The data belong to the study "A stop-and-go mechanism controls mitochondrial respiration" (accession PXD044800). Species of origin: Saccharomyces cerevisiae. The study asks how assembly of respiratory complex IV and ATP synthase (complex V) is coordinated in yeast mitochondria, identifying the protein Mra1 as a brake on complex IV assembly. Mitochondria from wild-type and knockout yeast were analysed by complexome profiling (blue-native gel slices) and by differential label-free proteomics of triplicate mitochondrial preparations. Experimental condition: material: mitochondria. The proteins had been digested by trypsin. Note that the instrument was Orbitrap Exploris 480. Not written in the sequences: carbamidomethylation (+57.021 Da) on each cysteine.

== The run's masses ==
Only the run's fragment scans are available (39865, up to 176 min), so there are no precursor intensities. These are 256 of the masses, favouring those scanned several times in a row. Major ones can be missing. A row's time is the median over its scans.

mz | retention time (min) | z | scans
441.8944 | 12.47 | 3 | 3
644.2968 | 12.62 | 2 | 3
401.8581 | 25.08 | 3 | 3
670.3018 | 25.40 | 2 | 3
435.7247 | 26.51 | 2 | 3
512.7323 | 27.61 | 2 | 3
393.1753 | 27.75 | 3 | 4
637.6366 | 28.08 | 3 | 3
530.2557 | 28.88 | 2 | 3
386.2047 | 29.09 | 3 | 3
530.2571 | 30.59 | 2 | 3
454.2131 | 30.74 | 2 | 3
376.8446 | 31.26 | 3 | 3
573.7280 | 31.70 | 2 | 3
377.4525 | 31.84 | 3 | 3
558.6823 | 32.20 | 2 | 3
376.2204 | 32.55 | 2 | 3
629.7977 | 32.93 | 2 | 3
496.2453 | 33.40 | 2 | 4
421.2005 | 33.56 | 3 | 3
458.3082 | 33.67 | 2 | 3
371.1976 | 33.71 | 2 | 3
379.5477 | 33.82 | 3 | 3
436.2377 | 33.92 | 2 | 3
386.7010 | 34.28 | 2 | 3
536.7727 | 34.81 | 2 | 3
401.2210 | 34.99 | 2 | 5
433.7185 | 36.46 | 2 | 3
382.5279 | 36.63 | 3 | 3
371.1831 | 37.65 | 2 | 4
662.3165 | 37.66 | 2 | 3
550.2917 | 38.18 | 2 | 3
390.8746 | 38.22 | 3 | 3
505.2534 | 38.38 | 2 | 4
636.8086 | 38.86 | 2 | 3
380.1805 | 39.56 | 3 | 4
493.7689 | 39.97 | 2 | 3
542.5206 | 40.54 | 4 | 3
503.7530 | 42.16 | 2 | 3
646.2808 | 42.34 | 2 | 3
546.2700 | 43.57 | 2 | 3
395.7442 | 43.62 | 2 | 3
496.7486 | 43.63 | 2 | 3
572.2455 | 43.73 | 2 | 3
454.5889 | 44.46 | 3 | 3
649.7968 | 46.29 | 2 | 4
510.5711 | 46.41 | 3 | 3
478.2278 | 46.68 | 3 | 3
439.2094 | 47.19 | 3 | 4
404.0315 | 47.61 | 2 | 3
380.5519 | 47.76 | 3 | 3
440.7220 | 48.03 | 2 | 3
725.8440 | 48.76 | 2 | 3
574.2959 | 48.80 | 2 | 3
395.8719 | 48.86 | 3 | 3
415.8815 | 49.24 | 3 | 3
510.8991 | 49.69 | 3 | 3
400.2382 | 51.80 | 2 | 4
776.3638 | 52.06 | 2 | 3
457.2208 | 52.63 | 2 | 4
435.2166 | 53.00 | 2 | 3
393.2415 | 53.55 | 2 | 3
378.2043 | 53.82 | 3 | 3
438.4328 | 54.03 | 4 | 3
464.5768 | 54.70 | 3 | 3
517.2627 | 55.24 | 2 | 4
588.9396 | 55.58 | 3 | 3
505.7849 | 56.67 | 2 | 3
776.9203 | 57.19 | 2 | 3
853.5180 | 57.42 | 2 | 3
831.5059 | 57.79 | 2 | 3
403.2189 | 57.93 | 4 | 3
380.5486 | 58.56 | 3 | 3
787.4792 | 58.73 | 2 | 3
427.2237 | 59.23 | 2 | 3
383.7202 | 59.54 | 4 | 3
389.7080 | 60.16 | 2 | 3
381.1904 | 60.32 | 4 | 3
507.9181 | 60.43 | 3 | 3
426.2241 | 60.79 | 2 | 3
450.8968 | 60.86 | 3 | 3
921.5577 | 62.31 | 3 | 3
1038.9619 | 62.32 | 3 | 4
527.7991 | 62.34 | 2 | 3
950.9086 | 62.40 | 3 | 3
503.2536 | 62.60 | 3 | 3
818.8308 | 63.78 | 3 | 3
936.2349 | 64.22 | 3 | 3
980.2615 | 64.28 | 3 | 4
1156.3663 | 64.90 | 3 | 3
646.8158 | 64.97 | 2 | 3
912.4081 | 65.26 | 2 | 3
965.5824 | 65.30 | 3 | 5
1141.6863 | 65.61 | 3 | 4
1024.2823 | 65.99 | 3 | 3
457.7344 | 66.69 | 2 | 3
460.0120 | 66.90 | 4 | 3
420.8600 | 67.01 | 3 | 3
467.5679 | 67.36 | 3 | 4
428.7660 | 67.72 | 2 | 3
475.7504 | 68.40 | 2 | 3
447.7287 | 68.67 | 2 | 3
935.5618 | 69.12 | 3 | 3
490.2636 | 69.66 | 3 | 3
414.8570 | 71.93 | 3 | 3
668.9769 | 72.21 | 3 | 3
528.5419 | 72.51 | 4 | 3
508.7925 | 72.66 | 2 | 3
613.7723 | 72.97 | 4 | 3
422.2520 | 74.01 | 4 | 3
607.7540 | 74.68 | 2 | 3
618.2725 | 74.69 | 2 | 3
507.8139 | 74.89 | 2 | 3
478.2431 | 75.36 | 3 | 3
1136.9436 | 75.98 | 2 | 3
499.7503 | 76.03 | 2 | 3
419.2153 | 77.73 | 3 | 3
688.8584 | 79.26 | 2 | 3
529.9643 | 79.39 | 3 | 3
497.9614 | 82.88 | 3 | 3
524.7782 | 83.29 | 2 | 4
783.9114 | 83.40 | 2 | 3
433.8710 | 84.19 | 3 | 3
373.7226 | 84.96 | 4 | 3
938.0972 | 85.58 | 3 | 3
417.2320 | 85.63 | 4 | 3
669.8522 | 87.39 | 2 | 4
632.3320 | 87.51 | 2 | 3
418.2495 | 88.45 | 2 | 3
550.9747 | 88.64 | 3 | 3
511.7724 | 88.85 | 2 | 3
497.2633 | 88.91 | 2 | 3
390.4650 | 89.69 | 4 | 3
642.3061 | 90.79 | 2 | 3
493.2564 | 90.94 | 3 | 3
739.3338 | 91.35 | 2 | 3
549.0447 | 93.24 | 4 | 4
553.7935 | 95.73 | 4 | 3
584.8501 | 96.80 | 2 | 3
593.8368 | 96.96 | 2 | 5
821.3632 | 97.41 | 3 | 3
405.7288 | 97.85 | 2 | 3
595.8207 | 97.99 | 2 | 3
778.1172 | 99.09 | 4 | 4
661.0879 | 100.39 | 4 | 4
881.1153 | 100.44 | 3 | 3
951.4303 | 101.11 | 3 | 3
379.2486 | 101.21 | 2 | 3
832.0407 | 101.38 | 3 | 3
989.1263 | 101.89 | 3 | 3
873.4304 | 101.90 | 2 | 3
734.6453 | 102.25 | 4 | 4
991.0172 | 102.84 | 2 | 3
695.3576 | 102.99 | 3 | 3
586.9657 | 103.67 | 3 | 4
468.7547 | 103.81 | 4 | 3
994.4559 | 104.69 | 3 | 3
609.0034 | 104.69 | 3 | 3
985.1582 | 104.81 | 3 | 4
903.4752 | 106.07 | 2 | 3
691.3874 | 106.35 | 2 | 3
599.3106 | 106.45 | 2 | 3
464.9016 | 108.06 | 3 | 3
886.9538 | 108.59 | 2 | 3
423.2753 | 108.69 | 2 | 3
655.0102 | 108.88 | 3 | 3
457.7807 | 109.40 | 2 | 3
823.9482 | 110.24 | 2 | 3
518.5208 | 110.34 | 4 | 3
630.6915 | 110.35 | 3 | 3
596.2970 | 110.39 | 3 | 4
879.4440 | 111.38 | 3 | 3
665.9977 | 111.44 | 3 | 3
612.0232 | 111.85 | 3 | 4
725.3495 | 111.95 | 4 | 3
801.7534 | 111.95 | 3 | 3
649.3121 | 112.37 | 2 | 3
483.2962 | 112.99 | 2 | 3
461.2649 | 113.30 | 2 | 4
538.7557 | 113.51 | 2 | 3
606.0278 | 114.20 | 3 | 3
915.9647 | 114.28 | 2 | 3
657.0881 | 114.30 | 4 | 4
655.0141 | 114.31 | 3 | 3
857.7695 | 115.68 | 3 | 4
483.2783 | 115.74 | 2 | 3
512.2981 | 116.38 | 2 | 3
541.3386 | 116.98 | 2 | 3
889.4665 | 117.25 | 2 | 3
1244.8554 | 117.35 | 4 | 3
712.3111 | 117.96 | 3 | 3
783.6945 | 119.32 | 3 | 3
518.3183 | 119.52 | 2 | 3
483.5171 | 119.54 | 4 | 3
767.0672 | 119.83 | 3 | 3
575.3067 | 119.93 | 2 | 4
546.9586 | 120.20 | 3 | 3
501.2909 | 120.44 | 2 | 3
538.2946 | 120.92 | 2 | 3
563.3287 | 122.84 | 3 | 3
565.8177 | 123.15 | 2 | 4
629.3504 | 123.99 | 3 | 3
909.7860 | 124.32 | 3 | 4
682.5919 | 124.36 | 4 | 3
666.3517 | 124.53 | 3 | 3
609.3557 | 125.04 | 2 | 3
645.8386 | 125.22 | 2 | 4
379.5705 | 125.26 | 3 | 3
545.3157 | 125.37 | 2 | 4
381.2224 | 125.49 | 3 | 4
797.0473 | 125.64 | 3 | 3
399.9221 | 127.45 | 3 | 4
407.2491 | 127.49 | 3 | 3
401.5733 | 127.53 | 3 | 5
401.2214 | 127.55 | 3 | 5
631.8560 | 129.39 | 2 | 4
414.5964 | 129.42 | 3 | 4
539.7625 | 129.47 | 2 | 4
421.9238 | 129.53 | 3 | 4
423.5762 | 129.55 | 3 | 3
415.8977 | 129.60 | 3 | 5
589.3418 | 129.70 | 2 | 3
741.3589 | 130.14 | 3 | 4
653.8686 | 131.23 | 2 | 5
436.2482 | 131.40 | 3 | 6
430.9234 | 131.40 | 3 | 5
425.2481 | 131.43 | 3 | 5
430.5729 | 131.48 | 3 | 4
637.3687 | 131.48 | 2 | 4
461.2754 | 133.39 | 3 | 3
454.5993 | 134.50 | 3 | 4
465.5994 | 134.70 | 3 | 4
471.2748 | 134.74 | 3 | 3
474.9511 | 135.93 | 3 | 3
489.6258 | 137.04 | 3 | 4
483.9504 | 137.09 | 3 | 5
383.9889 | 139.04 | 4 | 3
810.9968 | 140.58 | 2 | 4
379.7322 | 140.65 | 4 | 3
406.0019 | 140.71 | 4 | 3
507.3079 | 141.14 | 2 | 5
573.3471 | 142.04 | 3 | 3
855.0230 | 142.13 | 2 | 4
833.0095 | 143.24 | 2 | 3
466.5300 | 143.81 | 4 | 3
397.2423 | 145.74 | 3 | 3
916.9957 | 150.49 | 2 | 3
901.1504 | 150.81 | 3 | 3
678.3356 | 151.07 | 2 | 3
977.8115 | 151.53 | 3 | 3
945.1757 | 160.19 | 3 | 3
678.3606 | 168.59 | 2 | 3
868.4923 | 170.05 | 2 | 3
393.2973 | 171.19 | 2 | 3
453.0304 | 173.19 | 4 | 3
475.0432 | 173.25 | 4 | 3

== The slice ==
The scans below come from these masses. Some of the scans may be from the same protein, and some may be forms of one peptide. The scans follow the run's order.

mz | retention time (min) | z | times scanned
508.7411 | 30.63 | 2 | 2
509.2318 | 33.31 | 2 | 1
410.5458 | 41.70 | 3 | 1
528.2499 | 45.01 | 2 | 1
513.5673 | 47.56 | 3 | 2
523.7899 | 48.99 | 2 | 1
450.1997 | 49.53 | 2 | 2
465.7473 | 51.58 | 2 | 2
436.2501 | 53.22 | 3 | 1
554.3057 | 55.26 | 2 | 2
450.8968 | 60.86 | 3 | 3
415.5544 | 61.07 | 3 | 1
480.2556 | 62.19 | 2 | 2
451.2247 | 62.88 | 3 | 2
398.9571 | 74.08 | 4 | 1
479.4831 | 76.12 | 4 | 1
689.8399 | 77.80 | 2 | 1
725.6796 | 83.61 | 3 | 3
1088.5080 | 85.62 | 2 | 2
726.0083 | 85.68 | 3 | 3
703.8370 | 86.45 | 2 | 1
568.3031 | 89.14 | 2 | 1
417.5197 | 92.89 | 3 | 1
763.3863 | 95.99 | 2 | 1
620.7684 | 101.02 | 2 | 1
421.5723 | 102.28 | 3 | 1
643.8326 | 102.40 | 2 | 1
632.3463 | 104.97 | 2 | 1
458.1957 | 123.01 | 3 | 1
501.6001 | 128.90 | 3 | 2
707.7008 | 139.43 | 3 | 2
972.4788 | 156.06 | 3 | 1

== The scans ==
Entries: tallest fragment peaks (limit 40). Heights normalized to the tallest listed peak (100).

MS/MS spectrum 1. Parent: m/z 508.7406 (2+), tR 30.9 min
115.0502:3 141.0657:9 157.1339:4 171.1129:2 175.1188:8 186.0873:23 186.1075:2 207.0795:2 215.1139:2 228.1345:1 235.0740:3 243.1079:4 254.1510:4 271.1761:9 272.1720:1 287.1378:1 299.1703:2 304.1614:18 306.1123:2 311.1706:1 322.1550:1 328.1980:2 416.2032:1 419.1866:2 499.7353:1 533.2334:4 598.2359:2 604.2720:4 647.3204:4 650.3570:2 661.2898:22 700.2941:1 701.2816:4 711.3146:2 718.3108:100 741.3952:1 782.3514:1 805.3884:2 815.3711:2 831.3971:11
Identified fragments: y1 +R 175.1188; y2 +E 304.1614; y3 +D 419.1866; y4 +N 533.2334; y5 +A 604.2720; y6 +G 661.2898; y7 +G 718.3108; y8 +L 831.3971; y8 2+ 416.2032; b2 +GG 115.0502; b3 +A 186.0873; b4 +L 299.1703; y2-NH3 287.1378; y7-H2O 700.2941; y7-NH3 701.2816; a4 271.1761; precursor-H2O 2+ 499.7353; internal LG 171.1129; internal LGG 228.1345; internal GAN 243.1079
Assignment: GGALGGANDER (confidence 0.99)
From: Mitochondrial inner membrane m-AAA protease component YTA10 (AFG3, P39925)

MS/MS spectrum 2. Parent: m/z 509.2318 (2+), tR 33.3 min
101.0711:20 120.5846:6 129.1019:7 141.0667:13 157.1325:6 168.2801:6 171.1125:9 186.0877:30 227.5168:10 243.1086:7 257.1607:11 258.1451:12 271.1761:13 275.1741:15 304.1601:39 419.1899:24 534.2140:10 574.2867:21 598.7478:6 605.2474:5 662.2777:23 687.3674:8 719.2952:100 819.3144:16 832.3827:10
Compared with scan 1, this peptide measures about 0.98 Da heavier. Recurring here: that scan's b3, y2 and y3. Shifted by that mass: that scan's y4 to 534.2140, y5 to 605.2474, y6 to 662.2777, y7 to 719.2952, y8 to 832.3827.
Identified fragments: y2 +ER 304.1601; y3 +D 419.1899; y4 +N[Deamidated] 534.2140; y5 +A 605.2474; y6 +G 662.2777; y7 +G 719.2952; y8 +L 832.3827; b3 +GGA 186.0877; internal LG 171.1125
Assignment: GGALGGAN[Deamidated]DER (confidence 0.99)
From: Mitochondrial inner membrane m-AAA protease component YTA10 (AFG3, P39925)

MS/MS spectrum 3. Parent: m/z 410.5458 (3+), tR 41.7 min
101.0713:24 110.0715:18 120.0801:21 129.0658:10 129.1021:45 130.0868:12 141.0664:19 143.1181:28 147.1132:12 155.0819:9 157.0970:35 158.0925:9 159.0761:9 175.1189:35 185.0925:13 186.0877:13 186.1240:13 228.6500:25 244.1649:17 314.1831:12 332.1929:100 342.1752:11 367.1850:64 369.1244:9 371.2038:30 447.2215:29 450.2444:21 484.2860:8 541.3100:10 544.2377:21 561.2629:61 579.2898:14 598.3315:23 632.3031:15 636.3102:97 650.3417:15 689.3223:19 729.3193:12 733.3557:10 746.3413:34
Identified fragments: y1 +R 175.1189; y3 +D[Methyl]E[Methyl] 447.2215; y4 +N 561.2629; y5 +A 632.3031; y6 +G 689.3223; y7 +G 746.3413; b2 +GK 186.1240; b5 +GGA 371.2038; b6 +L 484.2860; b7 +G 541.3100; b8 +G 598.3315; y1-NH3 158.0925; y4-NH3 544.2377; y7-NH3 729.3193; internal GGA 186.0877; internal KGGA 314.1831
Assignment: GKGGALGGAND[Methyl]E[Methyl]R (confidence 0.70) or GKGGALGGANDE[Methyl]R[Methyl] (confidence 0.20)
The fragments leave the site open.
From: Mitochondrial inner membrane m-AAA protease component YTA10 (AFG3, P39925)

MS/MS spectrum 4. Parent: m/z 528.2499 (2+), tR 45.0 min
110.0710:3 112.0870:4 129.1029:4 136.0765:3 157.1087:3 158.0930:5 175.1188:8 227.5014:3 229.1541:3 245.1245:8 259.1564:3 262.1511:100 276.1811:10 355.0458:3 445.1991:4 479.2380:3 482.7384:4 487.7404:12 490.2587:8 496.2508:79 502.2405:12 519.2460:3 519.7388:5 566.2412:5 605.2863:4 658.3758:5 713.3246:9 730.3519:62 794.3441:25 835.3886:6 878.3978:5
Identified fragments: y1 +R 175.1188; y2 +S 262.1511; y4 +ID 490.2587; y5 +D 605.2863; b4 566.2412; b6 +ID 794.3441; y1-H2O 157.1087; y1-NH3 158.0930; y2-NH3 245.1245; y7-CH4SO 835.3886; b4-CH4SO 502.2405; b6-CH4SO 730.3519; a2 276.1811; precursor-CH4SO 2+ 496.2508; precursor-H2O 2+ 519.2460; precursor-NH3 2+ 519.7388; R-NH3 immonium 112.0870
Assignment: RFM[Oxidation]DIDSR (confidence 0.99)
From: Mitochondrial 15S rRNA processing factor CCM1 (CCM1, P48237)

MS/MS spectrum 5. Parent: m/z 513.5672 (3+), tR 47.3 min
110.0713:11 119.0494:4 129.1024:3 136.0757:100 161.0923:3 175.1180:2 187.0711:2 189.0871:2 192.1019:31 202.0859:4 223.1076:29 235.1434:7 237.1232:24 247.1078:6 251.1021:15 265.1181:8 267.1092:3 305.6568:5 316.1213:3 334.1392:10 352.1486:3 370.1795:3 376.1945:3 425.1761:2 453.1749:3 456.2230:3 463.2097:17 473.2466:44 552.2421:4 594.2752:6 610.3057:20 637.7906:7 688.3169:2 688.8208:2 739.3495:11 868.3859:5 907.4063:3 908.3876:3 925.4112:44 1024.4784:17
Identified fragments: y1 +R 175.1180; y3 +NS 376.1945; y4 +P 473.2466; y4 2+ 237.1232; y5 +H 610.3057; y5 2+ 305.6568; y6 +E 739.3495; y6 2+ 370.1795; y7 +E 868.3859; y8 +G 925.4112; y8 2+ 463.2097; y9 +V 1024.4784; y10 2+ +Y 594.2752; y11 2+ +S 637.7906; y12 2+ +T 688.3169; b2 +YT 265.1181; b3 +S 352.1486; y4-NH3 456.2230; y8-H2O 907.4063; y8-NH3 908.3876; b2-H2O 247.1078; b3-H2O 334.1392; internal TS-CO 161.0923; internal GE 187.0711; internal TS 189.0871; internal SY-CO 223.1076; internal SY 251.1021; internal EH 267.1092; internal GEEH 453.1749; H immonium 110.0713; Y immonium 136.0757; y12 2+ isotope 688.8208
Assignment: YTSYVGEEHPNSR (confidence 0.99)
From: Small ribosomal subunit protein mS35 (RSM24, Q03976)

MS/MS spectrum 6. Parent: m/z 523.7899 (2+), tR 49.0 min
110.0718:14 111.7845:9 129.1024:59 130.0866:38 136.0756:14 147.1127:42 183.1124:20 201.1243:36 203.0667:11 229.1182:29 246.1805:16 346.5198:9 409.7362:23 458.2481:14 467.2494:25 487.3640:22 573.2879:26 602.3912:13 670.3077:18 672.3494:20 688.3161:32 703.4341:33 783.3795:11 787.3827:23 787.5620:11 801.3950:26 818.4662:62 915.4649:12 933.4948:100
Identified fragments: y1 +K 147.1127; y2 +V 246.1805; y4 +KL 487.3640; y5 +D 602.3912; y6 +T 703.4341; y7 +D 818.4662; y7 2+ 409.7362; y8 +D 933.4948; y8 2+ 467.2494; b2 +LD 229.1182; b6 688.3161; b7 +L 801.3950; y1-H2O 129.1024; y1-NH3 130.0866; y8-H2O 915.4649; y8-H2O 2+ 458.2481; b6-H2O 670.3077; b7-H2O 783.3795; a2 201.1243
Assignment: LDDTDKLVK (confidence 0.99)
From: Mitochondrial 15S rRNA processing factor CCM1 (CCM1, P48237)

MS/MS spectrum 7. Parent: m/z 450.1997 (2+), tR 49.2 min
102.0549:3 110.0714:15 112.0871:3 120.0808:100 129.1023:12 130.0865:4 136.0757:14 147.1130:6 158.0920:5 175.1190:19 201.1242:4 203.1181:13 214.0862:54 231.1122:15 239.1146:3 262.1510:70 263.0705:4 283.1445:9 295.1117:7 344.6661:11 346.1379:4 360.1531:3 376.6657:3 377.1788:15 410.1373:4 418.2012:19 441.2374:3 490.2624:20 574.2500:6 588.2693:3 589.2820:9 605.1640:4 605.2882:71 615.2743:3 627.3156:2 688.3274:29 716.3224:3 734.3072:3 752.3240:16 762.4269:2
Against scan 4, the neutral mass is about 156.10 Da lighter. Recurring here: scan 4's y1, y2, y4 and y5. Moved by the same mass: that scan's b4 to 410.1373 (b3 here).
Identified fragments: y1 +R 175.1190; y2 +S 262.1510; y3 +D 377.1788; y4 +I 490.2624; y5 +D 605.2882; y6 +M[Oxidation] 752.3240; y6 2+ 376.6657; b2 +FM[Oxidation] 295.1117; b3 +D 410.1373; y1-NH3 158.0920; y3-NH3 360.1531; y6-CH4SO 688.3274; y6-H2O 734.3072; y6-CH4SO 2+ 344.6661; b2-CH4SO 231.1122; b3-CH4SO 346.1379; b5-CH4SO 574.2500; precursor-CH4SO 2+ 418.2012; internal M[Oxidation]D 263.0705; R-NH3 immonium 112.0871; F immonium 120.0808
Assignment: FM[Oxidation]DIDSR (confidence 0.99)
From: Mitochondrial 15S rRNA processing factor CCM1 (CCM1, P48237)

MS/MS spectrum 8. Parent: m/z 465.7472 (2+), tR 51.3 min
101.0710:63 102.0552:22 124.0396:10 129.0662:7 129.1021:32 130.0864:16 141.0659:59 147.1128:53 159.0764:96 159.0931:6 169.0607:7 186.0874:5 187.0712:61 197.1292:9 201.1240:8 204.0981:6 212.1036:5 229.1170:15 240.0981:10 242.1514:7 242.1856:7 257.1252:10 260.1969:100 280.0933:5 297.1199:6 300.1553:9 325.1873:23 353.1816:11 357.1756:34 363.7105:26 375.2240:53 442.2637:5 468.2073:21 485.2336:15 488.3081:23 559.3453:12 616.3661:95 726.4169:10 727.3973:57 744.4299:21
Identified fragments: y1 +K 147.1128; y2 +I 260.1969; y3 +D 375.2240; y4 +I 488.3081; y5 +A 559.3453; y6 +G 616.3661; y7 +Q 744.4299; b2 +GE 187.0712; y1-H2O 129.1021; y1-NH3 130.0864; y2-H2O 242.1856; y7-H2O 726.4169; y7-NH3 727.3973; y7-H2O 2+ 363.7105; b2-H2O 169.0607; b3-H2O 297.1199; a2 159.0764; internal GA 129.0662; internal QG 186.0874; internal ID-CO 201.1240; internal ID 229.1170; internal GAI 242.1514; internal QGA 257.1252; internal AID 300.1553; internal GAID 357.1756; Q immonium 101.0710; E immonium 102.0552
Assignment: GEQGAIDIK (confidence 0.99)
From: Small ribosomal subunit protein mS35 (RSM24, Q03976)

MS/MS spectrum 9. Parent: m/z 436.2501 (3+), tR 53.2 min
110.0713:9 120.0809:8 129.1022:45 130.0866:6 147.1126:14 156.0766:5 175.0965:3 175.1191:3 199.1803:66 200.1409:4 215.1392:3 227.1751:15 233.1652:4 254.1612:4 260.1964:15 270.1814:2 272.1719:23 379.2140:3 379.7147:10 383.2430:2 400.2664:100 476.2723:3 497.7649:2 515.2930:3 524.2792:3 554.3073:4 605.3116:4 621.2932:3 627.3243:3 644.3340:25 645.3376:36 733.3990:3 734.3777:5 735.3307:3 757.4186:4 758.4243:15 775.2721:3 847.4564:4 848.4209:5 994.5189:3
Identified fragments: y1 +K 147.1126; y2 +I 260.1964; y4 +TD 476.2723; y5 +E 605.3116; y6 +K 733.3990; y7 +N 847.4564; y8 +F 994.5189; y8 2+ 497.7649; y9 2+ +L 554.3073; b2 +AK 200.1409; b9 2+ 524.2792; y1-H2O 129.1022; y1-NH3 130.0866; F immonium 120.0809
Assignment: AKLFNKETDIK (confidence 0.99)
From: Mitochondrial inner membrane m-AAA protease component YTA10 (AFG3, P39925)

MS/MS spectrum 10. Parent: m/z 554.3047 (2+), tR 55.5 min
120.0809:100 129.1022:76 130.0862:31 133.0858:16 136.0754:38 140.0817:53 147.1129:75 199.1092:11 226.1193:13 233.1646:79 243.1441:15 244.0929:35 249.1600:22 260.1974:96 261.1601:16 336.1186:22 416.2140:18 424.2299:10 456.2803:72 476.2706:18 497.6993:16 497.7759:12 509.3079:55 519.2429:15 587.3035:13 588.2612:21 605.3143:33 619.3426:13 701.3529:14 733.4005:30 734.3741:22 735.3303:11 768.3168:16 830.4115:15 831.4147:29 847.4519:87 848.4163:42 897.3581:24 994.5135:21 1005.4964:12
Relative to scan 9, this peptide measures about 199.13 Da lighter. The peaks in common include scan 9's y1, y2, y4, y5, y7 and y8.
Identified fragments: y1 +K 147.1129; y2 +I 260.1974; y4 +TD 476.2706; y5 +E 605.3143; y7 +NK 847.4519; y7 2+ 424.2299; y8 +F 994.5135; b2 +LF 261.1601; b7 848.4163; y1-H2O 129.1022; y1-NH3 130.0862; y5-H2O 587.3035; b4-H2O 2+ 243.1441; b7-H2O 830.4115; a2 233.1646; F immonium 120.0809
Assignment: LFNKETDIK (confidence 0.99)
From: Mitochondrial inner membrane m-AAA protease component YTA10 (AFG3, P39925)

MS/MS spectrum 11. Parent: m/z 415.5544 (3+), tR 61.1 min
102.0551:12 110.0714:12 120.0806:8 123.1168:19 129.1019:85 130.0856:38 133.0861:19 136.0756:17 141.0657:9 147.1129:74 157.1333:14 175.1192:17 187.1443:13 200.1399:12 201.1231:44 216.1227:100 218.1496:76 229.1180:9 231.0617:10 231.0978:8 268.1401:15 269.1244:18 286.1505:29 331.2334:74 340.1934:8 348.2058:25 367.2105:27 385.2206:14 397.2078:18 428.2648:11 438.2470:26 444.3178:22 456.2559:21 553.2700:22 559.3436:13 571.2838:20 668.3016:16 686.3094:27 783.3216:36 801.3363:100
Identified fragments: y1 +K 147.1129; y2 +A 218.1496; y3 +L 331.2334; y4 +I 444.3178; y5 +D 559.3436; b2 +ER 286.1505; b3 +V 385.2206; b4 +A 456.2559; b5 +D 571.2838; b6 +D 686.3094; b7 +D 801.3363; y1-H2O 129.1019; y1-NH3 130.0856; y2-H2O 200.1399; y2-NH3 201.1231; b2-H2O 268.1401; b2-NH3 269.1244; b3-H2O 367.2105; b4-H2O 438.2470; b5-H2O 553.2700; b6-H2O 668.3016; b7-H2O 783.3216; a1 102.0551; internal DI 229.1180; internal DD 231.0617
Assignment: ERVADDDILAK (confidence 0.99)
From: Mitochondrial 15S rRNA processing factor CCM1 (CCM1, P48237)

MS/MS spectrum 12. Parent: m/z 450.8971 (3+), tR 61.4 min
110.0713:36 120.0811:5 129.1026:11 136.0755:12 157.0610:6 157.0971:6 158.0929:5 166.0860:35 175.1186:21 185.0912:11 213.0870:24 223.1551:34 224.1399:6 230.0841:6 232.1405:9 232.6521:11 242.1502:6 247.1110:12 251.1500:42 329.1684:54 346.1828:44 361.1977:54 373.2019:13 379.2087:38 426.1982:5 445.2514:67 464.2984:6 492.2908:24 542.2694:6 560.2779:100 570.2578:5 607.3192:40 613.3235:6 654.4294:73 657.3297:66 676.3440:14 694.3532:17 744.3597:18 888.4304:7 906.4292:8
Identified fragments: y1 +R 175.1186; y2 +G 232.1405; y3 +N 346.1828; y4 +V 445.2514; y5 +D 560.2779; y6 +P 657.3297; y6 2+ 329.1684; y7 +S 744.3597; b2 +HI 251.1500; b3 +Q 379.2087; b4 +I 492.2908; b5 +D 607.3192; b6 +S 694.3532; b8 +PD 906.4292; y1-NH3 158.0929; y5-H2O 542.2694; b3-H2O 361.1977; b6-H2O 676.3440; a2 223.1551; a4 464.2984; internal SP-CO 157.0971; internal SP 185.0912; internal PD 213.0870; internal IQ 242.1502; internal PDVN 426.1982; H immonium 110.0713
Assignment: HIQIDSPDVNGR (confidence 0.99)
From: Mitochondrial inner membrane m-AAA protease component YTA10 (AFG3, P39925)

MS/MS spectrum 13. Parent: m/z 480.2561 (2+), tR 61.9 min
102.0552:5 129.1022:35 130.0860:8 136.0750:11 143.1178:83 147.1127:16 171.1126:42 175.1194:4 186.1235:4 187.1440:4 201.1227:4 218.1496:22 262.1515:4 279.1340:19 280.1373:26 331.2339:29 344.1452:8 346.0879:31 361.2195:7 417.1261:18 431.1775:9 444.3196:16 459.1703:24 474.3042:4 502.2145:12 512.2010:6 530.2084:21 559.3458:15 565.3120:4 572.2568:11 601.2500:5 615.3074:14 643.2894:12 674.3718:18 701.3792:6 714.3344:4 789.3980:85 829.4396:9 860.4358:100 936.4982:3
Relative to scan 11, the neutral mass is about 285.14 Da lighter. Recurring here: scan 11's y1, y2, y3, y4 and y5. Moved by the same mass: scan 11's b4 to 171.1126 (b2 here).
Identified fragments: y1 +K 147.1127; y2 +A 218.1496; y3 +L 331.2339; y4 +I 444.3196; y5 +D 559.3458; y6 +D 674.3718; y7 +D 789.3980; y8 +A 860.4358; b2 +VA 171.1126; y1-H2O 129.1022; y1-NH3 130.0860; y2-NH3 201.1227; a2 143.1178; internal DDI 344.1452; internal DDD 346.0879; internal ADDD 417.1261; internal DDDI 459.1703
Assignment: VADDDILAK (confidence 0.99)
From: Mitochondrial 15S rRNA processing factor CCM1 (CCM1, P48237)

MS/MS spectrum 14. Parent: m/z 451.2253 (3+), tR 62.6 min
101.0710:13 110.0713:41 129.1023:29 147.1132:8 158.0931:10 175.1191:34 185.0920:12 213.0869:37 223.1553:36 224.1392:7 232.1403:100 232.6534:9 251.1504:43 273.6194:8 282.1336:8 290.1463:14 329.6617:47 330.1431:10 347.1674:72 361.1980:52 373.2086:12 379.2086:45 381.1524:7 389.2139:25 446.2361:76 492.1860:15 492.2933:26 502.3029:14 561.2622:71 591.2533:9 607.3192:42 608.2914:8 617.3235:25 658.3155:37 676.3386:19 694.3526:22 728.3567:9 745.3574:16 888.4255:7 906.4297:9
Compared with scan 12, this peptide measures about 0.98 Da heavier. The peaks in common include scan 12's b2, b3, b4, b5, b6, b8, y1 and y2. Shifted by that mass, divided by the ion's charge: that scan's y3 to 347.1674, y4 to 446.2361, y5 to 561.2622, y6 to 658.3155, y6 2+ to 329.6617.
Identified fragments: y1 +R 175.1191; y2 +G 232.1403; y3 +N[Deamidated] 347.1674; y4 +V 446.2361; y5 +D 561.2622; y6 +P 658.3155; y6 2+ 329.6617; b2 +HI 251.1504; b3 +Q 379.2086; b4 +I 492.2933; b5 +D 607.3192; b6 +S 694.3526; b8 +PD 906.4297; y1-NH3 158.0931; y3-NH3 330.1431; b3-H2O 361.1980; b6-H2O 676.3386; b8-H2O 888.4255; a2 223.1553; internal SP 185.0920; internal PD 213.0869; Q immonium 101.0710; H immonium 110.0713
Assignment: HIQIDSPDVN[Deamidated]GR (confidence 0.99)
From: Mitochondrial inner membrane m-AAA protease component YTA10 (AFG3, P39925)

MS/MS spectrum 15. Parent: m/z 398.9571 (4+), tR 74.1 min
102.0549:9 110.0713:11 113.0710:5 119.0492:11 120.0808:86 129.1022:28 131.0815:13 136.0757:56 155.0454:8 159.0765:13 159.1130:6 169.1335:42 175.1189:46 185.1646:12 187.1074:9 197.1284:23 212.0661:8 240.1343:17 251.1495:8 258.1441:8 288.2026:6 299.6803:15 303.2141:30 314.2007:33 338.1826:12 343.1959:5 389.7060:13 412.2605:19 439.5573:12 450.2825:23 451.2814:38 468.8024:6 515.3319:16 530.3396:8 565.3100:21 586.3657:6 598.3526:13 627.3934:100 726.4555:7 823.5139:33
Identified fragments: y1 +R 175.1189; y2 +Y 338.1826; y4 +NL 565.3100; y10 3+ 439.5573; E immonium 102.0549; H immonium 110.0713; Y immonium 136.0757
Assignment: YLHELEDKNLYR (confidence 0.90)
From: Mitochondrial 15S rRNA processing factor CCM1 (CCM1, P48237)
Probably mixed in: ASVIPVPLNKR, charge 3, m/z 398.58; its peaks: b2 159.0765; b3 258.1441; y2 303.2141; y4 530.3396; y5 627.3934; y7 823.5139

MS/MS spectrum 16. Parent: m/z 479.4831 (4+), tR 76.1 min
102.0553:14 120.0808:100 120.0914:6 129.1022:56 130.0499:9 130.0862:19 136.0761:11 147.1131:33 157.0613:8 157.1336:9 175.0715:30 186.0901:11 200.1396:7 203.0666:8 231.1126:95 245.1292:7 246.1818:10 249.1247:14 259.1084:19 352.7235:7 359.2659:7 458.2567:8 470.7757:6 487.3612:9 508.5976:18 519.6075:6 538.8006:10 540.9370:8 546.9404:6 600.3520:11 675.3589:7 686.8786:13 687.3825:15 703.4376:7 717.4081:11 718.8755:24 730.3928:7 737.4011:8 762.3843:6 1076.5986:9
Relative to scan 6, the neutral mass is about 868.34 Da heavier. Recurring here: scan 6's y1, y2, y4 and y6.
Identified fragments: y1 +K 147.1131; y2 +V 246.1818; y3 +L 359.2659; y4 +K 487.3612; y6 +TD 703.4376; y11 2+ 675.3589; y12 2+ +S 718.8755; y13 2+ +S 762.3843; y13 3+ 508.5976; y14 3+ +D 546.9404; y1-H2O 129.1022; y1-NH3 130.0862; y12-CH4SO 2+ 686.8786; y13-CH4SO 2+ 730.3928; b2-H2O 259.1084; a1 102.0553; a2 249.1247; internal SS-H2O 157.0613; internal SS 175.0715; internal DS 203.0666; F immonium 120.0808; y12-CH4SO 2+ isotope 687.3825
Assignment: EFDSSM[Oxidation]RLDDTDKLVK (confidence 0.99)
From: Mitochondrial 15S rRNA processing factor CCM1 (CCM1, P48237)

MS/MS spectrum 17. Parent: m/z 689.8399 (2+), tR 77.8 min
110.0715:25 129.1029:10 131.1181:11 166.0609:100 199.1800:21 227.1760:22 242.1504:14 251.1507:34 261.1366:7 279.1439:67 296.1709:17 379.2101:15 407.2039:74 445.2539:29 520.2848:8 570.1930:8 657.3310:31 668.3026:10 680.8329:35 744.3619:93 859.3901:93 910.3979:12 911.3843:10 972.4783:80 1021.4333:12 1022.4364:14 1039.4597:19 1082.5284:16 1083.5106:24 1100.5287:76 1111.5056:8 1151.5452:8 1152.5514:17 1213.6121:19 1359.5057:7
Relative to scan 12, the neutral mass is about 28.00 Da heavier. Recurring here: scan 12's y4, y6 and y7. Shifted by that mass: scan 12's b2 to 279.1439, b3 to 407.2039, b4 to 520.2848.
Identified fragments: y4 445.2539; y6 +PD 657.3310; y7 +S 744.3619; y8 +D 859.3901; y9 +I 972.4783; y10 +Q 1100.5287; y11 +I 1213.6121; b1 +[Formyl]-H 166.0609; b2 +I 279.1439; b3 +Q 407.2039; b4 +I 520.2848; y10-H2O 1082.5284; y10-NH3 1083.5106; b2-H2O 261.1366; a2 251.1507; a3 379.2101; precursor-H2O 2+ 680.8329; internal IQ 242.1504; H immonium 110.0715
Assignment: [Formyl]-HIQIDSPDVNGR (confidence 0.85)
From: Mitochondrial inner membrane m-AAA protease component YTA10 (AFG3, P39925)

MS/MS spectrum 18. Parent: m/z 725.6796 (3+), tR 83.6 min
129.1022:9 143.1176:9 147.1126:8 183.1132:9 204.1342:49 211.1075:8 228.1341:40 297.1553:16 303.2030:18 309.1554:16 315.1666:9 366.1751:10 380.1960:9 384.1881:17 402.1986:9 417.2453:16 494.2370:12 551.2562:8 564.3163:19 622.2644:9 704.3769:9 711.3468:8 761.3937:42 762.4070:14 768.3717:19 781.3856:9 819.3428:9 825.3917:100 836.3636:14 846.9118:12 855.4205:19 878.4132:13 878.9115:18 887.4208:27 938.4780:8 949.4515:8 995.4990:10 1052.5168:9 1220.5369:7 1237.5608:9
Identified fragments: y1 +K 147.1126; y2 +G 204.1342; y3 +V 303.2030; y4 +N 417.2453; y5 +F 564.3163; y6 +M[Oxidation] 711.3468; y7 +G 768.3717; y8 +G 825.3917; y9 +L 938.4780; y10 +G 995.4990; y11 +G 1052.5168; y20 2+ 887.4208; b2 +IN 228.1341; b3 +S 315.1666; b4 +S 402.1986; b8 781.3856; b15 1237.5608; y1-H2O 129.1022; y7-CH4SO 704.3769; y8-CH4SO 761.3937; y20-CH4SO 2+ 855.4205; y20-NH3 2+ 878.9115; b2-NH3 211.1075; b3-H2O 297.1553; b4-H2O 384.1881; b15-NH3 1220.5369; internal PPN 309.1554; internal PPNA 380.1960; internal PPNAN 494.2370; internal PPNANG 551.2562
Assignment: INSSPPNANGGGGGGLGGM[Oxidation]FNVGK (confidence 0.99)
From: Mitochondrial inner membrane m-AAA protease component YTA10 (AFG3, P39925)

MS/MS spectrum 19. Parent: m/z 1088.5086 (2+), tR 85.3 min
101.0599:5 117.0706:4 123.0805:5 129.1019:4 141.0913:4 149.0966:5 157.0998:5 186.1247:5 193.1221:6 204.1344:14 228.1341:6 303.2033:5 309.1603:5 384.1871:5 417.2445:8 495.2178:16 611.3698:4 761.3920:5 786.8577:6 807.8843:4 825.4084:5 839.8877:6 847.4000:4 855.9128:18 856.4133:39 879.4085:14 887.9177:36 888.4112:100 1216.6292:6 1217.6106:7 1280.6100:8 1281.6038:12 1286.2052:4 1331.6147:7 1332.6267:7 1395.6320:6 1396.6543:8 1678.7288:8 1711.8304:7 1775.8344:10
Relative to scan 18, this peptide measures about 0.99 Da heavier. The peaks in common include that scan's b2, y2, y3 and y4. Shifted by that mass, divided by the ion's charge: scan 18's y20 2+ to 887.9177.
Identified fragments: y2 +GK 204.1344; y3 +V 303.2033; y4 +N 417.2445; y15 1280.6100; y16 +N[Deamidated] 1395.6320; y20 2+ 887.9177; b2 +IN 228.1341; y1-H2O 129.1019; y2-H2O 186.1247; y8-CH4SO 761.3920; y20-CH4SO 2+ 855.9128; y20-NH3 2+ 879.4085; b4-H2O 384.1871; internal PPNAN[Deamidated] 495.2178; y15 isotope 1281.6038
Assignment: INSSPPNAN[Deamidated]GGGGGGLGGM[Oxidation]FNVGK (confidence 0.65)
From: Mitochondrial inner membrane m-AAA protease component YTA10 (AFG3, P39925), if the peptide is right

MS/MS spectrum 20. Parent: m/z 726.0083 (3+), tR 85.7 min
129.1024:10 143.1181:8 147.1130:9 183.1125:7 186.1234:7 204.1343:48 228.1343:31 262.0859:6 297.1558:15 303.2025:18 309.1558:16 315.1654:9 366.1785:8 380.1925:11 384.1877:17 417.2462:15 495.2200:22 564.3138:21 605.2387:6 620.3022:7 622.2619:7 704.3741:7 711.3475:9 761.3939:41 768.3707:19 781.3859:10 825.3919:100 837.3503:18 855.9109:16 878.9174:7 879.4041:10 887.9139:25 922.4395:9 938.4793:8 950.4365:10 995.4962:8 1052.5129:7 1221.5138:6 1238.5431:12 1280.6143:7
Relative to scan 18, this peptide measures about 0.99 Da heavier. The peaks in common include that scan's y4, y5, y6, y7, y8, y9, y10 and y11. Shifted by that mass, divided by the ion's charge: scan 18's b15 to 1238.5431, y20 2+ to 887.9139.
Identified fragments: y1 +K 147.1130; y2 +G 204.1343; y3 +V 303.2025; y4 +N 417.2462; y5 +F 564.3138; y6 +M[Oxidation] 711.3475; y7 +G 768.3707; y8 +G 825.3919; y9 +L 938.4793; y10 +G 995.4962; y11 +G 1052.5129; y15 1280.6143; y20 2+ 887.9139; b2 +IN 228.1343; b3 +S 315.1654; b8 781.3859; b15 1238.5431; y1-H2O 129.1024; y2-H2O 186.1234; y7-CH4SO 704.3741; y8-CH4SO 761.3939; y20-CH4SO 2+ 855.9109; y20-NH3 2+ 879.4041; b3-H2O 297.1558; b4-H2O 384.1877; b15-NH3 1221.5138; internal GGM[Oxidation] 262.0859; internal PPN 309.1558; internal PPNA 380.1925; internal PPNAN[Deamidated] 495.2200
Assignment: INSSPPNAN[Deamidated]GGGGGGLGGM[Oxidation]FNVGK (confidence 0.95)
From: Mitochondrial inner membrane m-AAA protease component YTA10 (AFG3, P39925)

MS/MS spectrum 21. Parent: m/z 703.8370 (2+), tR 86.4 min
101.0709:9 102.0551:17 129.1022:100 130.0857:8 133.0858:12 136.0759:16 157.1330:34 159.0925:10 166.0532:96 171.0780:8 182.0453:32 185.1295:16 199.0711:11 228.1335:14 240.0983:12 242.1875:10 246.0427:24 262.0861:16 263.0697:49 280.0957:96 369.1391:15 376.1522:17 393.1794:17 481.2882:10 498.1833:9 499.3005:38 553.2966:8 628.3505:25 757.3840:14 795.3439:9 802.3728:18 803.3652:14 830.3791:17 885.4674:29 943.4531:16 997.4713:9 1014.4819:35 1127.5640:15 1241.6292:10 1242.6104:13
Identified fragments: y1 +M[Oxidation] 166.0532; y2 +N 280.0957; y3 +L 393.1794; b2 +AL 185.1295; b4 +KW 499.3005; b5 +E 628.3505; b6 +E 757.3840; b8 +QE 1014.4819; b9 +L 1127.5640; b10 +N 1241.6292; y2-H2O 262.0861; y2-NH3 263.0697; y3-NH3 376.1522; b4-H2O 481.2882; b8-NH3 997.4713; a2 157.1330; internal LN 228.1335; internal LK 242.1875; Q immonium 101.0709; E immonium 102.0551; W immonium 159.0925
Assignment: ALKWEEQELNM[Oxidation] (confidence 0.99)
From: Mitochondrial 15S rRNA processing factor CCM1 (CCM1, P48237)

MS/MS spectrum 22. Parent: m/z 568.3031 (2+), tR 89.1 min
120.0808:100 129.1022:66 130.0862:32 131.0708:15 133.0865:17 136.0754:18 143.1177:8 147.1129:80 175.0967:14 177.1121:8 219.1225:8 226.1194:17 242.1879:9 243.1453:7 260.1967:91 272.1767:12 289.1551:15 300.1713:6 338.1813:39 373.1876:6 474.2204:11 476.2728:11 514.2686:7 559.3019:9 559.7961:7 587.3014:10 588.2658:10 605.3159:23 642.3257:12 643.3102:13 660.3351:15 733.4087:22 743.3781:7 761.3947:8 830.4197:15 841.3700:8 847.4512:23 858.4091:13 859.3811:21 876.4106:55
Relative to scan 10, the neutral mass is about 28.00 Da heavier. Shared peaks include that scan's y1, y2, y4, y5 and y7. Moved by the same mass: scan 10's b2 to 289.1551, b7 to 876.4106.
Identified fragments: y1 +K 147.1129; y2 +I 260.1967; y4 +TD 476.2728; y5 +E 605.3159; y6 +K 733.4087; y7 +N 847.4512; b2 +[Formyl]-LF 289.1551; b5 +NKE 660.3351; b7 +TD 876.4106; y1-H2O 129.1022; y1-NH3 130.0862; y2-H2O 242.1879; y5-H2O 587.3014; y7-NH3 830.4197; b4-NH3 514.2686; b5-H2O 642.3257; b5-NH3 643.3102; b6-H2O 743.3781; b7-NH3 859.3811; precursor-H2O 2+ 559.3019; precursor-NH3 2+ 559.7961; internal NK 243.1453; internal KETD 474.2204; F immonium 120.0808
Assignment: [Formyl]-LFNKETDIK (confidence 0.90)
From: Mitochondrial inner membrane m-AAA protease component YTA10 (AFG3, P39925)

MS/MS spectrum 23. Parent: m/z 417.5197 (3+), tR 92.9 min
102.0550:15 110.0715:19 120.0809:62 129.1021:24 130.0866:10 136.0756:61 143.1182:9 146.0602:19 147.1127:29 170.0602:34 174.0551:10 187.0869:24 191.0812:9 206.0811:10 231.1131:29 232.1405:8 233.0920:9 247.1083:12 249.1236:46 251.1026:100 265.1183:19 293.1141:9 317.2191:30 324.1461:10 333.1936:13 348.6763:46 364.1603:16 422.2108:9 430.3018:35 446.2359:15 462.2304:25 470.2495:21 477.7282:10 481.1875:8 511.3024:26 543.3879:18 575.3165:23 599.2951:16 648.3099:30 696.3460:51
Identified fragments: y1 +K 147.1127; y2 +W 333.1936; y3 +H 470.2495; y4 +E 599.2951; y5 +P 696.3460; y5 2+ 348.6763; y6 2+ +F 422.2108; y1-H2O 129.1021; y1-NH3 130.0866; y7-H2O 2+ 477.7282; a2 251.1026; internal YE-CO 265.1183; internal YE 293.1141; internal HW 324.1461; internal PEH 364.1603; E immonium 102.0550; H immonium 110.0715; F immonium 120.0809; Y immonium 136.0756
Assignment: DYEFPEHWK (confidence 0.99)
From: Small ribosomal subunit protein mS35 (RSM24, Q03976)

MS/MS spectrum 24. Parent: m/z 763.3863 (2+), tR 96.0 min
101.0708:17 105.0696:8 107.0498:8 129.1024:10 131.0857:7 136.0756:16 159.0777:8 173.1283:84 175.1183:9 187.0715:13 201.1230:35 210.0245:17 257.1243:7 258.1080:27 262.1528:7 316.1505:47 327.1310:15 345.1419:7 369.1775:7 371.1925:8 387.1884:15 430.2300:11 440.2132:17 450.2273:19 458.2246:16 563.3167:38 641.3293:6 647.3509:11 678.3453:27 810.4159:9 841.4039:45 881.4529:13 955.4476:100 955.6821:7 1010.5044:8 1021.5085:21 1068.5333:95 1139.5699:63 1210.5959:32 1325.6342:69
Identified fragments: y1 +R 175.1183; y2 +S 262.1528; y4 +ST 450.2273; y5 +I 563.3167; y6 +D 678.3453; y7 +Y 841.4039; y8 +N 955.4476; y9 +L 1068.5333; y10 +A 1139.5699; y11 +A 1210.5959; y12 +D 1325.6342; b2 +SI 201.1230; b3 +D 316.1505; b4 +A 387.1884; b5 +A 458.2246; b4-H2O 369.1775; b5-H2O 440.2132; a2 173.1283; a5 430.2300; internal DA-CO 159.0777; internal DA 187.0715; internal DAA 258.1080; internal IDAA 371.1925; Y immonium 136.0756
Assignment: SIDAALNYDISTSR (confidence 0.90)
From: ABC1 family protein MCP2 (MCP2, Q06567)

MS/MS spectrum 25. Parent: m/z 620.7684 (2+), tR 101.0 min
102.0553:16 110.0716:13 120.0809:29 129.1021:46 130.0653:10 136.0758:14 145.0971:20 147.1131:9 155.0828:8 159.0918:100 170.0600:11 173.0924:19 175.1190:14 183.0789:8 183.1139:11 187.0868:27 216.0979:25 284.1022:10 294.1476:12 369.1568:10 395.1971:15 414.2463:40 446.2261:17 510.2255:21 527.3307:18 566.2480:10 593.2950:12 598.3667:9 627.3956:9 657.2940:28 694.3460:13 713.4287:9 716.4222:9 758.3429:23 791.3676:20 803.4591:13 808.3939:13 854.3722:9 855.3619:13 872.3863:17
Identified fragments: y1 +K 147.1131; y2 +M[Oxidation] 294.1476; y3 +T 395.1971; y4 +D 510.2255; y5 +F 657.2940; y6 +T 758.3429; y7 +N 872.3863; b2 +[Gln->pyro-Glu]-QA 183.0789; b3 +W 369.1568; y1-H2O 129.1021; y4-CH4SO 446.2261; y5-CH4SO 593.2950; y6-CH4SO 694.3460; y7-H2O 854.3722; y7-NH3 855.3619; a2 155.0828; internal NT 216.0979; F immonium 120.0809; W immonium 159.0918
Assignment: [Gln->pyro-Glu]-QAWNTFDTM[Oxidation]K (confidence 0.99)
From: Mitochondrial 15S rRNA processing factor CCM1 (CCM1, P48237)

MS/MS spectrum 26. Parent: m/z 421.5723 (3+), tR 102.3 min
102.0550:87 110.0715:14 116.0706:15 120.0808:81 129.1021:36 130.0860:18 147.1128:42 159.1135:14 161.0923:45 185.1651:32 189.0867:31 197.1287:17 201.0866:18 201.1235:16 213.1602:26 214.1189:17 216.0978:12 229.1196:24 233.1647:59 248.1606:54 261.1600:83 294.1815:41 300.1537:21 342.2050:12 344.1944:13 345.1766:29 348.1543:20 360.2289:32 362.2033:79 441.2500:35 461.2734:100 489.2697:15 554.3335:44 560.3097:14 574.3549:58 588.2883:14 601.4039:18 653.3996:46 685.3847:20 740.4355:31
Identified fragments: y1 +K 147.1128; y2 +T 248.1606; y3 +N 362.2033; y4 +V 461.2734; y5 +L 574.3549; b2 +FL 261.1600; b3 +V 360.2289; b4 +E 489.2697; b5 +A 560.3097; y1-H2O 129.1021; y1-NH3 130.0860; y2-NH3 2+ 116.0706; y3-H2O 344.1944; y3-NH3 345.1766; y6-H2O 685.3847; a2 233.1647; internal LV-CO 185.1651; internal EA 201.0866; internal VE-CO 201.1235; internal LV 213.1602; internal VN 214.1189; internal NT 216.0978; internal VE 229.1196; internal VEA 300.1537; internal LVE 342.2050; E immonium 102.0550; F immonium 120.0808
Assignment: FLVEAELVNTK (confidence 0.99)
From: Mitochondrial inner membrane m-AAA protease component YTA10 (AFG3, P39925)

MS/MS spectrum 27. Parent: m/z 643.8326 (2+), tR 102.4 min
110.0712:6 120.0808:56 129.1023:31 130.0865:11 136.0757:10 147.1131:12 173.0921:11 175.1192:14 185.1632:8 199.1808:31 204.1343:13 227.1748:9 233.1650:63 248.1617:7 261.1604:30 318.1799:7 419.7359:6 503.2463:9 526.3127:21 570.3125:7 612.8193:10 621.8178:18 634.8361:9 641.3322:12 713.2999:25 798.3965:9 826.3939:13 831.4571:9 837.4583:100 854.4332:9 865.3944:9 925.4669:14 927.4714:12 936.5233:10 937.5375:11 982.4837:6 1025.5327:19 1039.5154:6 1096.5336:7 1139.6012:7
Relative to scan 26, the neutral mass is about 23.96 Da heavier. The peaks in common include that scan's b2, y1 and y2.
Identified fragments: y1 +K 147.1131; y2 +T 248.1617; y7 798.3965; y10 +LVE 1139.6012; b2 +FL 261.1604; b7 826.3939; b8 +V 925.4669; b9 +N 1039.5154; y1-H2O 129.1023; y1-NH3 130.0865; a2 233.1650; precursor-H2O 2+ 634.8361; F immonium 120.0808
Assignment: FLVEAELVNTK + an aluminium ion in place of three protons (+23.958 Da) (site open) (confidence 0.90)
From: Mitochondrial inner membrane m-AAA protease component YTA10 (AFG3, P39925)

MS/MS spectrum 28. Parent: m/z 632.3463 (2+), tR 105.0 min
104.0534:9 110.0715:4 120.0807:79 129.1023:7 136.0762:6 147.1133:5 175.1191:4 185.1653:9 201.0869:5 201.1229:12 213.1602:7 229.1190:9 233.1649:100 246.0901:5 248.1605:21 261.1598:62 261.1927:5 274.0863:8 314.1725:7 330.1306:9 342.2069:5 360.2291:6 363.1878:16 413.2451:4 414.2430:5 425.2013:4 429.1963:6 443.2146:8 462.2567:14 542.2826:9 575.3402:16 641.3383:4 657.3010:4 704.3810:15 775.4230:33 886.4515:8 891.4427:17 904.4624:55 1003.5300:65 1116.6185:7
Relative to scan 26, this peptide measures about 0.98 Da heavier. Recurring here: scan 26's b2, b3, y1 and y2. Moved by the same mass: scan 26's y3 to 363.1878, y4 to 462.2567, y5 to 575.3402.
Identified fragments: y1 +K 147.1133; y2 +T 248.1605; y3 +N[Deamidated] 363.1878; y4 +V 462.2567; y5 +L 575.3402; y6 +E 704.3810; y7 +A 775.4230; y8 +E 904.4624; y9 +V 1003.5300; y10 +L 1116.6185; b2 +FL 261.1598; b3 +V 360.2291; y1-H2O 129.1023; y8-H2O 886.4515; a2 233.1649; internal LV-CO 185.1653; internal EA 201.0869; internal VE-CO 201.1229; internal LV 213.1602; internal VE 229.1190; internal AEL 314.1725; internal EAE 330.1306; internal VEAE 429.1963; internal EAEL 443.2146; F immonium 120.0807
Assignment: FLVEAELVN[Deamidated]TK (confidence 0.99)
From: Mitochondrial inner membrane m-AAA protease component YTA10 (AFG3, P39925)

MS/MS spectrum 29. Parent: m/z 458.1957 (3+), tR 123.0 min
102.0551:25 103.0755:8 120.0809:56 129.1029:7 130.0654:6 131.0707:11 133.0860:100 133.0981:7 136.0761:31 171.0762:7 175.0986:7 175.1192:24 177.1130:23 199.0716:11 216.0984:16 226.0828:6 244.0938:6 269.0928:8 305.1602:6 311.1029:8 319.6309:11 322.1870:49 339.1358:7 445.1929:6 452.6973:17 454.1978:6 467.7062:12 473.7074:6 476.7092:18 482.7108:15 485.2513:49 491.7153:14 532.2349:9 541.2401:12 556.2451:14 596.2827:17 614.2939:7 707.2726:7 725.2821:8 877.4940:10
Identified fragments: y1 +R 175.1192; y2 +F 322.1870; y3 +Y 485.2513; y4 2+ +E[Cation:Al] 319.6309; y5 +S 725.2821; y8 2+ +GSL 491.7153; b2 +NE 244.0938; y2-NH3 305.1602; y5-H2O 707.2726; y7-H2O 2+ 454.1978; y8-H2O 2+ 482.7108; y9-H2O 2+ 556.2451; b2-H2O 226.0828; a2 216.0984; E immonium 102.0551; F immonium 120.0809; Y immonium 136.0761
Assignment: NEFGSLSEYFR + an aluminium ion in place of three protons (+23.958 Da) (site open) (confidence 0.90)
From: Mitochondrial inner membrane m-AAA protease component YTA10 (AFG3, P39925)

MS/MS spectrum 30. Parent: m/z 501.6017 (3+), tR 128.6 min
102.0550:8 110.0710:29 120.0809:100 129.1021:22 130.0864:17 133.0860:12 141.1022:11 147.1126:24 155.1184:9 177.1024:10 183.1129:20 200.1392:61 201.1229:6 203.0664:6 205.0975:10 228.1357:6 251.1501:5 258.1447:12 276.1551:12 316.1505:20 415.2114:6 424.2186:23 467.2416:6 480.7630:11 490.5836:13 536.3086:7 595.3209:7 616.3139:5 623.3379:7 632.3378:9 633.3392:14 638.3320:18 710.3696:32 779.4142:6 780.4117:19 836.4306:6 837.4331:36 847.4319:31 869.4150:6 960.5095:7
Identified fragments: y1 +K 147.1126; y2 +E 276.1551; y4 +FL 536.3086; y5 +S 623.3379; y6 +S 710.3696; y7 +H 847.4319; y7 2+ 424.2186; y8 +I 960.5095; y8 2+ 480.7630; y11 2+ +SDL 638.3320; b2 +NL 228.1357; y1-H2O 129.1021; y1-NH3 130.0864; y2-H2O 258.1447; y7-H2O 2+ 415.2114; a2 200.1392; internal LS-H2O 183.1129; internal LS 201.1229; internal SD 203.0664; internal IH 251.1501; internal LSD 316.1505; E immonium 102.0550; H immonium 110.0710; F immonium 120.0809
Assignment: NLSDLIHSSFLEK (confidence 0.99)
From: Mitochondrial 15S rRNA processing factor CCM1 (CCM1, P48237)

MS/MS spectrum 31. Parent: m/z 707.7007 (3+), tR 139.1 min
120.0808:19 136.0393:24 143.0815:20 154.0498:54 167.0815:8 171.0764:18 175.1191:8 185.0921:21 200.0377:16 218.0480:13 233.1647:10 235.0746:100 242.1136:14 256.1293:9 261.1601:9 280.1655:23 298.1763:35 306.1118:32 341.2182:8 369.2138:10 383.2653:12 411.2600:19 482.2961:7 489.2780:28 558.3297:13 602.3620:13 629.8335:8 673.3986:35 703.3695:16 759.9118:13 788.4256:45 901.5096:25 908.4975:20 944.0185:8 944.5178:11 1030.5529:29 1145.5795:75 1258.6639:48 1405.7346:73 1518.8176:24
Identified fragments: y1 +R 175.1191; y4 +GKE 489.2780; y5 +I 602.3620; y6 +A 673.3986; y7 +D 788.4256; y8 +I 901.5096; y9 +E 1030.5529; y10 +D 1145.5795; y11 +I 1258.6639; y11 2+ 629.8335; y12 +F 1405.7346; y12 2+ 703.3695; y13 +I 1518.8176; y13 2+ 759.9118; y16 2+ +PSI 908.4975; y17 2+ +A 944.0185; b2 +SM[Oxidation] 235.0746; b3 +A 306.1118; b2-CH4SO 171.0764; b3-CH4SO 242.1136; internal PS-H2O 167.0815; internal PS 185.0921; internal IF-CO 233.1647; internal APS 256.1293; internal IF 261.1601; internal PSI-H2O 280.1655; internal PSI 298.1763; internal APSI 369.2138; internal PSII 411.2600; internal PSIIF 558.3297; F immonium 120.0808; y17 2+ isotope 944.5178
Assignment: SM[Oxidation]APSIIFIDEIDAIGKER (confidence 0.99)
From: Mitochondrial inner membrane m-AAA protease component YTA10 (AFG3, P39925)

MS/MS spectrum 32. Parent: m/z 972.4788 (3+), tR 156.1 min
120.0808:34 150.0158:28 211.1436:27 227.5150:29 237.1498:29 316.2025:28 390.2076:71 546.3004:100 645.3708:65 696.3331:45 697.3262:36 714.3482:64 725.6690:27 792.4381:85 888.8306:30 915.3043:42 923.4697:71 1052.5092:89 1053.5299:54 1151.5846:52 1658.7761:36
Identified fragments: y4 390.2076; y6 +GV 546.3004; y7 +V 645.3708; y8 +F 792.4381; y9 +M 923.4697; y10 +E 1052.5092; y11 +V 1151.5846; y16 1658.7761; b8 714.3482; b8-H2O 696.3331; b8-NH3 697.3262; b11-H2O 1053.5299; F immonium 120.0808
Assignment: ATAGEANVPFLSVSGSEFVEMFVGVGASR (confidence 0.90)
From: Mitochondrial inner membrane m-AAA protease component YTA10 (AFG3, P39925)

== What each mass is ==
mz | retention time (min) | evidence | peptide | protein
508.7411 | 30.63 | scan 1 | GGALGGANDER | AFG3
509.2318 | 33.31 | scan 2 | GGALGGAN[Deamidated]DER | AFG3
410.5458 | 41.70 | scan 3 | GKGGALGGAND[Methyl]E[Methyl]R (site uncertain) | AFG3
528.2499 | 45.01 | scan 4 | RFM[Oxidation]DIDSR | CCM1
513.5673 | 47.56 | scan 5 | YTSYVGEEHPNSR | RSM24
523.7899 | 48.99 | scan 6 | LDDTDKLVK | CCM1
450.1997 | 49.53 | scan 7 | FM[Oxidation]DIDSR | CCM1
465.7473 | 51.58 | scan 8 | GEQGAIDIK | RSM24
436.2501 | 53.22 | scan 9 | AKLFNKETDIK | AFG3
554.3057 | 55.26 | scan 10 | LFNKETDIK | AFG3
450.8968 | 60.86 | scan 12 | HIQIDSPDVNGR | AFG3
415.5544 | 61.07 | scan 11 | ERVADDDILAK | CCM1
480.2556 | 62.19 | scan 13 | VADDDILAK | CCM1
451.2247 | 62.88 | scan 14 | HIQIDSPDVN[Deamidated]GR | AFG3
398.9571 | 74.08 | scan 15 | YLHELEDKNLYR | CCM1
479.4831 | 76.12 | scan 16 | EFDSSM[Oxidation]RLDDTDKLVK | CCM1
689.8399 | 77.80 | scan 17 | [Formyl]-HIQIDSPDVNGR | AFG3
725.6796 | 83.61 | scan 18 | INSSPPNANGGGGGGLGGM[Oxidation]FNVGK | AFG3
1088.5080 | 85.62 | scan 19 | INSSPPNAN[Deamidated]GGGGGGLGGM[Oxidation]FNVGK (uncertain) | AFG3, if the peptide is right
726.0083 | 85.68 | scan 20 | INSSPPNAN[Deamidated]GGGGGGLGGM[Oxidation]FNVGK | AFG3
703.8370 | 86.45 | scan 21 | ALKWEEQELNM[Oxidation] | CCM1
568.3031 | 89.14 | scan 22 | [Formyl]-LFNKETDIK | AFG3
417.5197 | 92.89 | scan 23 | DYEFPEHWK | RSM24
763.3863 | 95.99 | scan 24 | SIDAALNYDISTSR | MCP2
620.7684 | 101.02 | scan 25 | [Gln->pyro-Glu]-QAWNTFDTM[Oxidation]K | CCM1
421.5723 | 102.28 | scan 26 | FLVEAELVNTK | AFG3
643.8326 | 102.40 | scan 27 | FLVEAELVNTK with an aluminium ion in place of three protons (+23.958 Da); the site is not settled | AFG3
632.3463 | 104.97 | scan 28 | FLVEAELVN[Deamidated]TK | AFG3
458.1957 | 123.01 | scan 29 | NEFGSLSEYFR plus an aluminium ion in place of three protons (+23.958 Da), site not determined | AFG3
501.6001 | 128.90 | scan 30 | NLSDLIHSSFLEK | CCM1
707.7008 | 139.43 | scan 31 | SM[Oxidation]APSIIFIDEIDAIGKER | AFG3
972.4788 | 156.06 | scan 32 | ATAGEANVPFLSVSGSEFVEMFVGVGASR | AFG3

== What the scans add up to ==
- Scans 1, 2, 3, 9, 10, 12, 14, 17, 18, 20, 22, 26, 27, 28, 29, 31 and 32: 10 peptides of Mitochondrial inner membrane m-AAA protease component YTA10 (AFG3, P39925). These scans cover residues 102-112, 172-182, 248-271, 274-284, 340-368, 378-409 and 454-465 of its 761 residues. Scan 19 may belong here too.
- Scans 4, 6, 7, 11, 13, 15, 16, 21, 25 and 30: 10 peptides of Mitochondrial 15S rRNA processing factor CCM1 (CCM1, P48237). These scans cover residues 119-131, 142-152, 175-182, 338-347, 426-437, 536-551 and 854-864 of its 864 residues.
- Scans 5, 8 and 23: 3 peptides of Small ribosomal subunit protein mS35 (RSM24, Q03976). These scans cover residues 111-119, 186-198 and 291-299 of its 319 residues.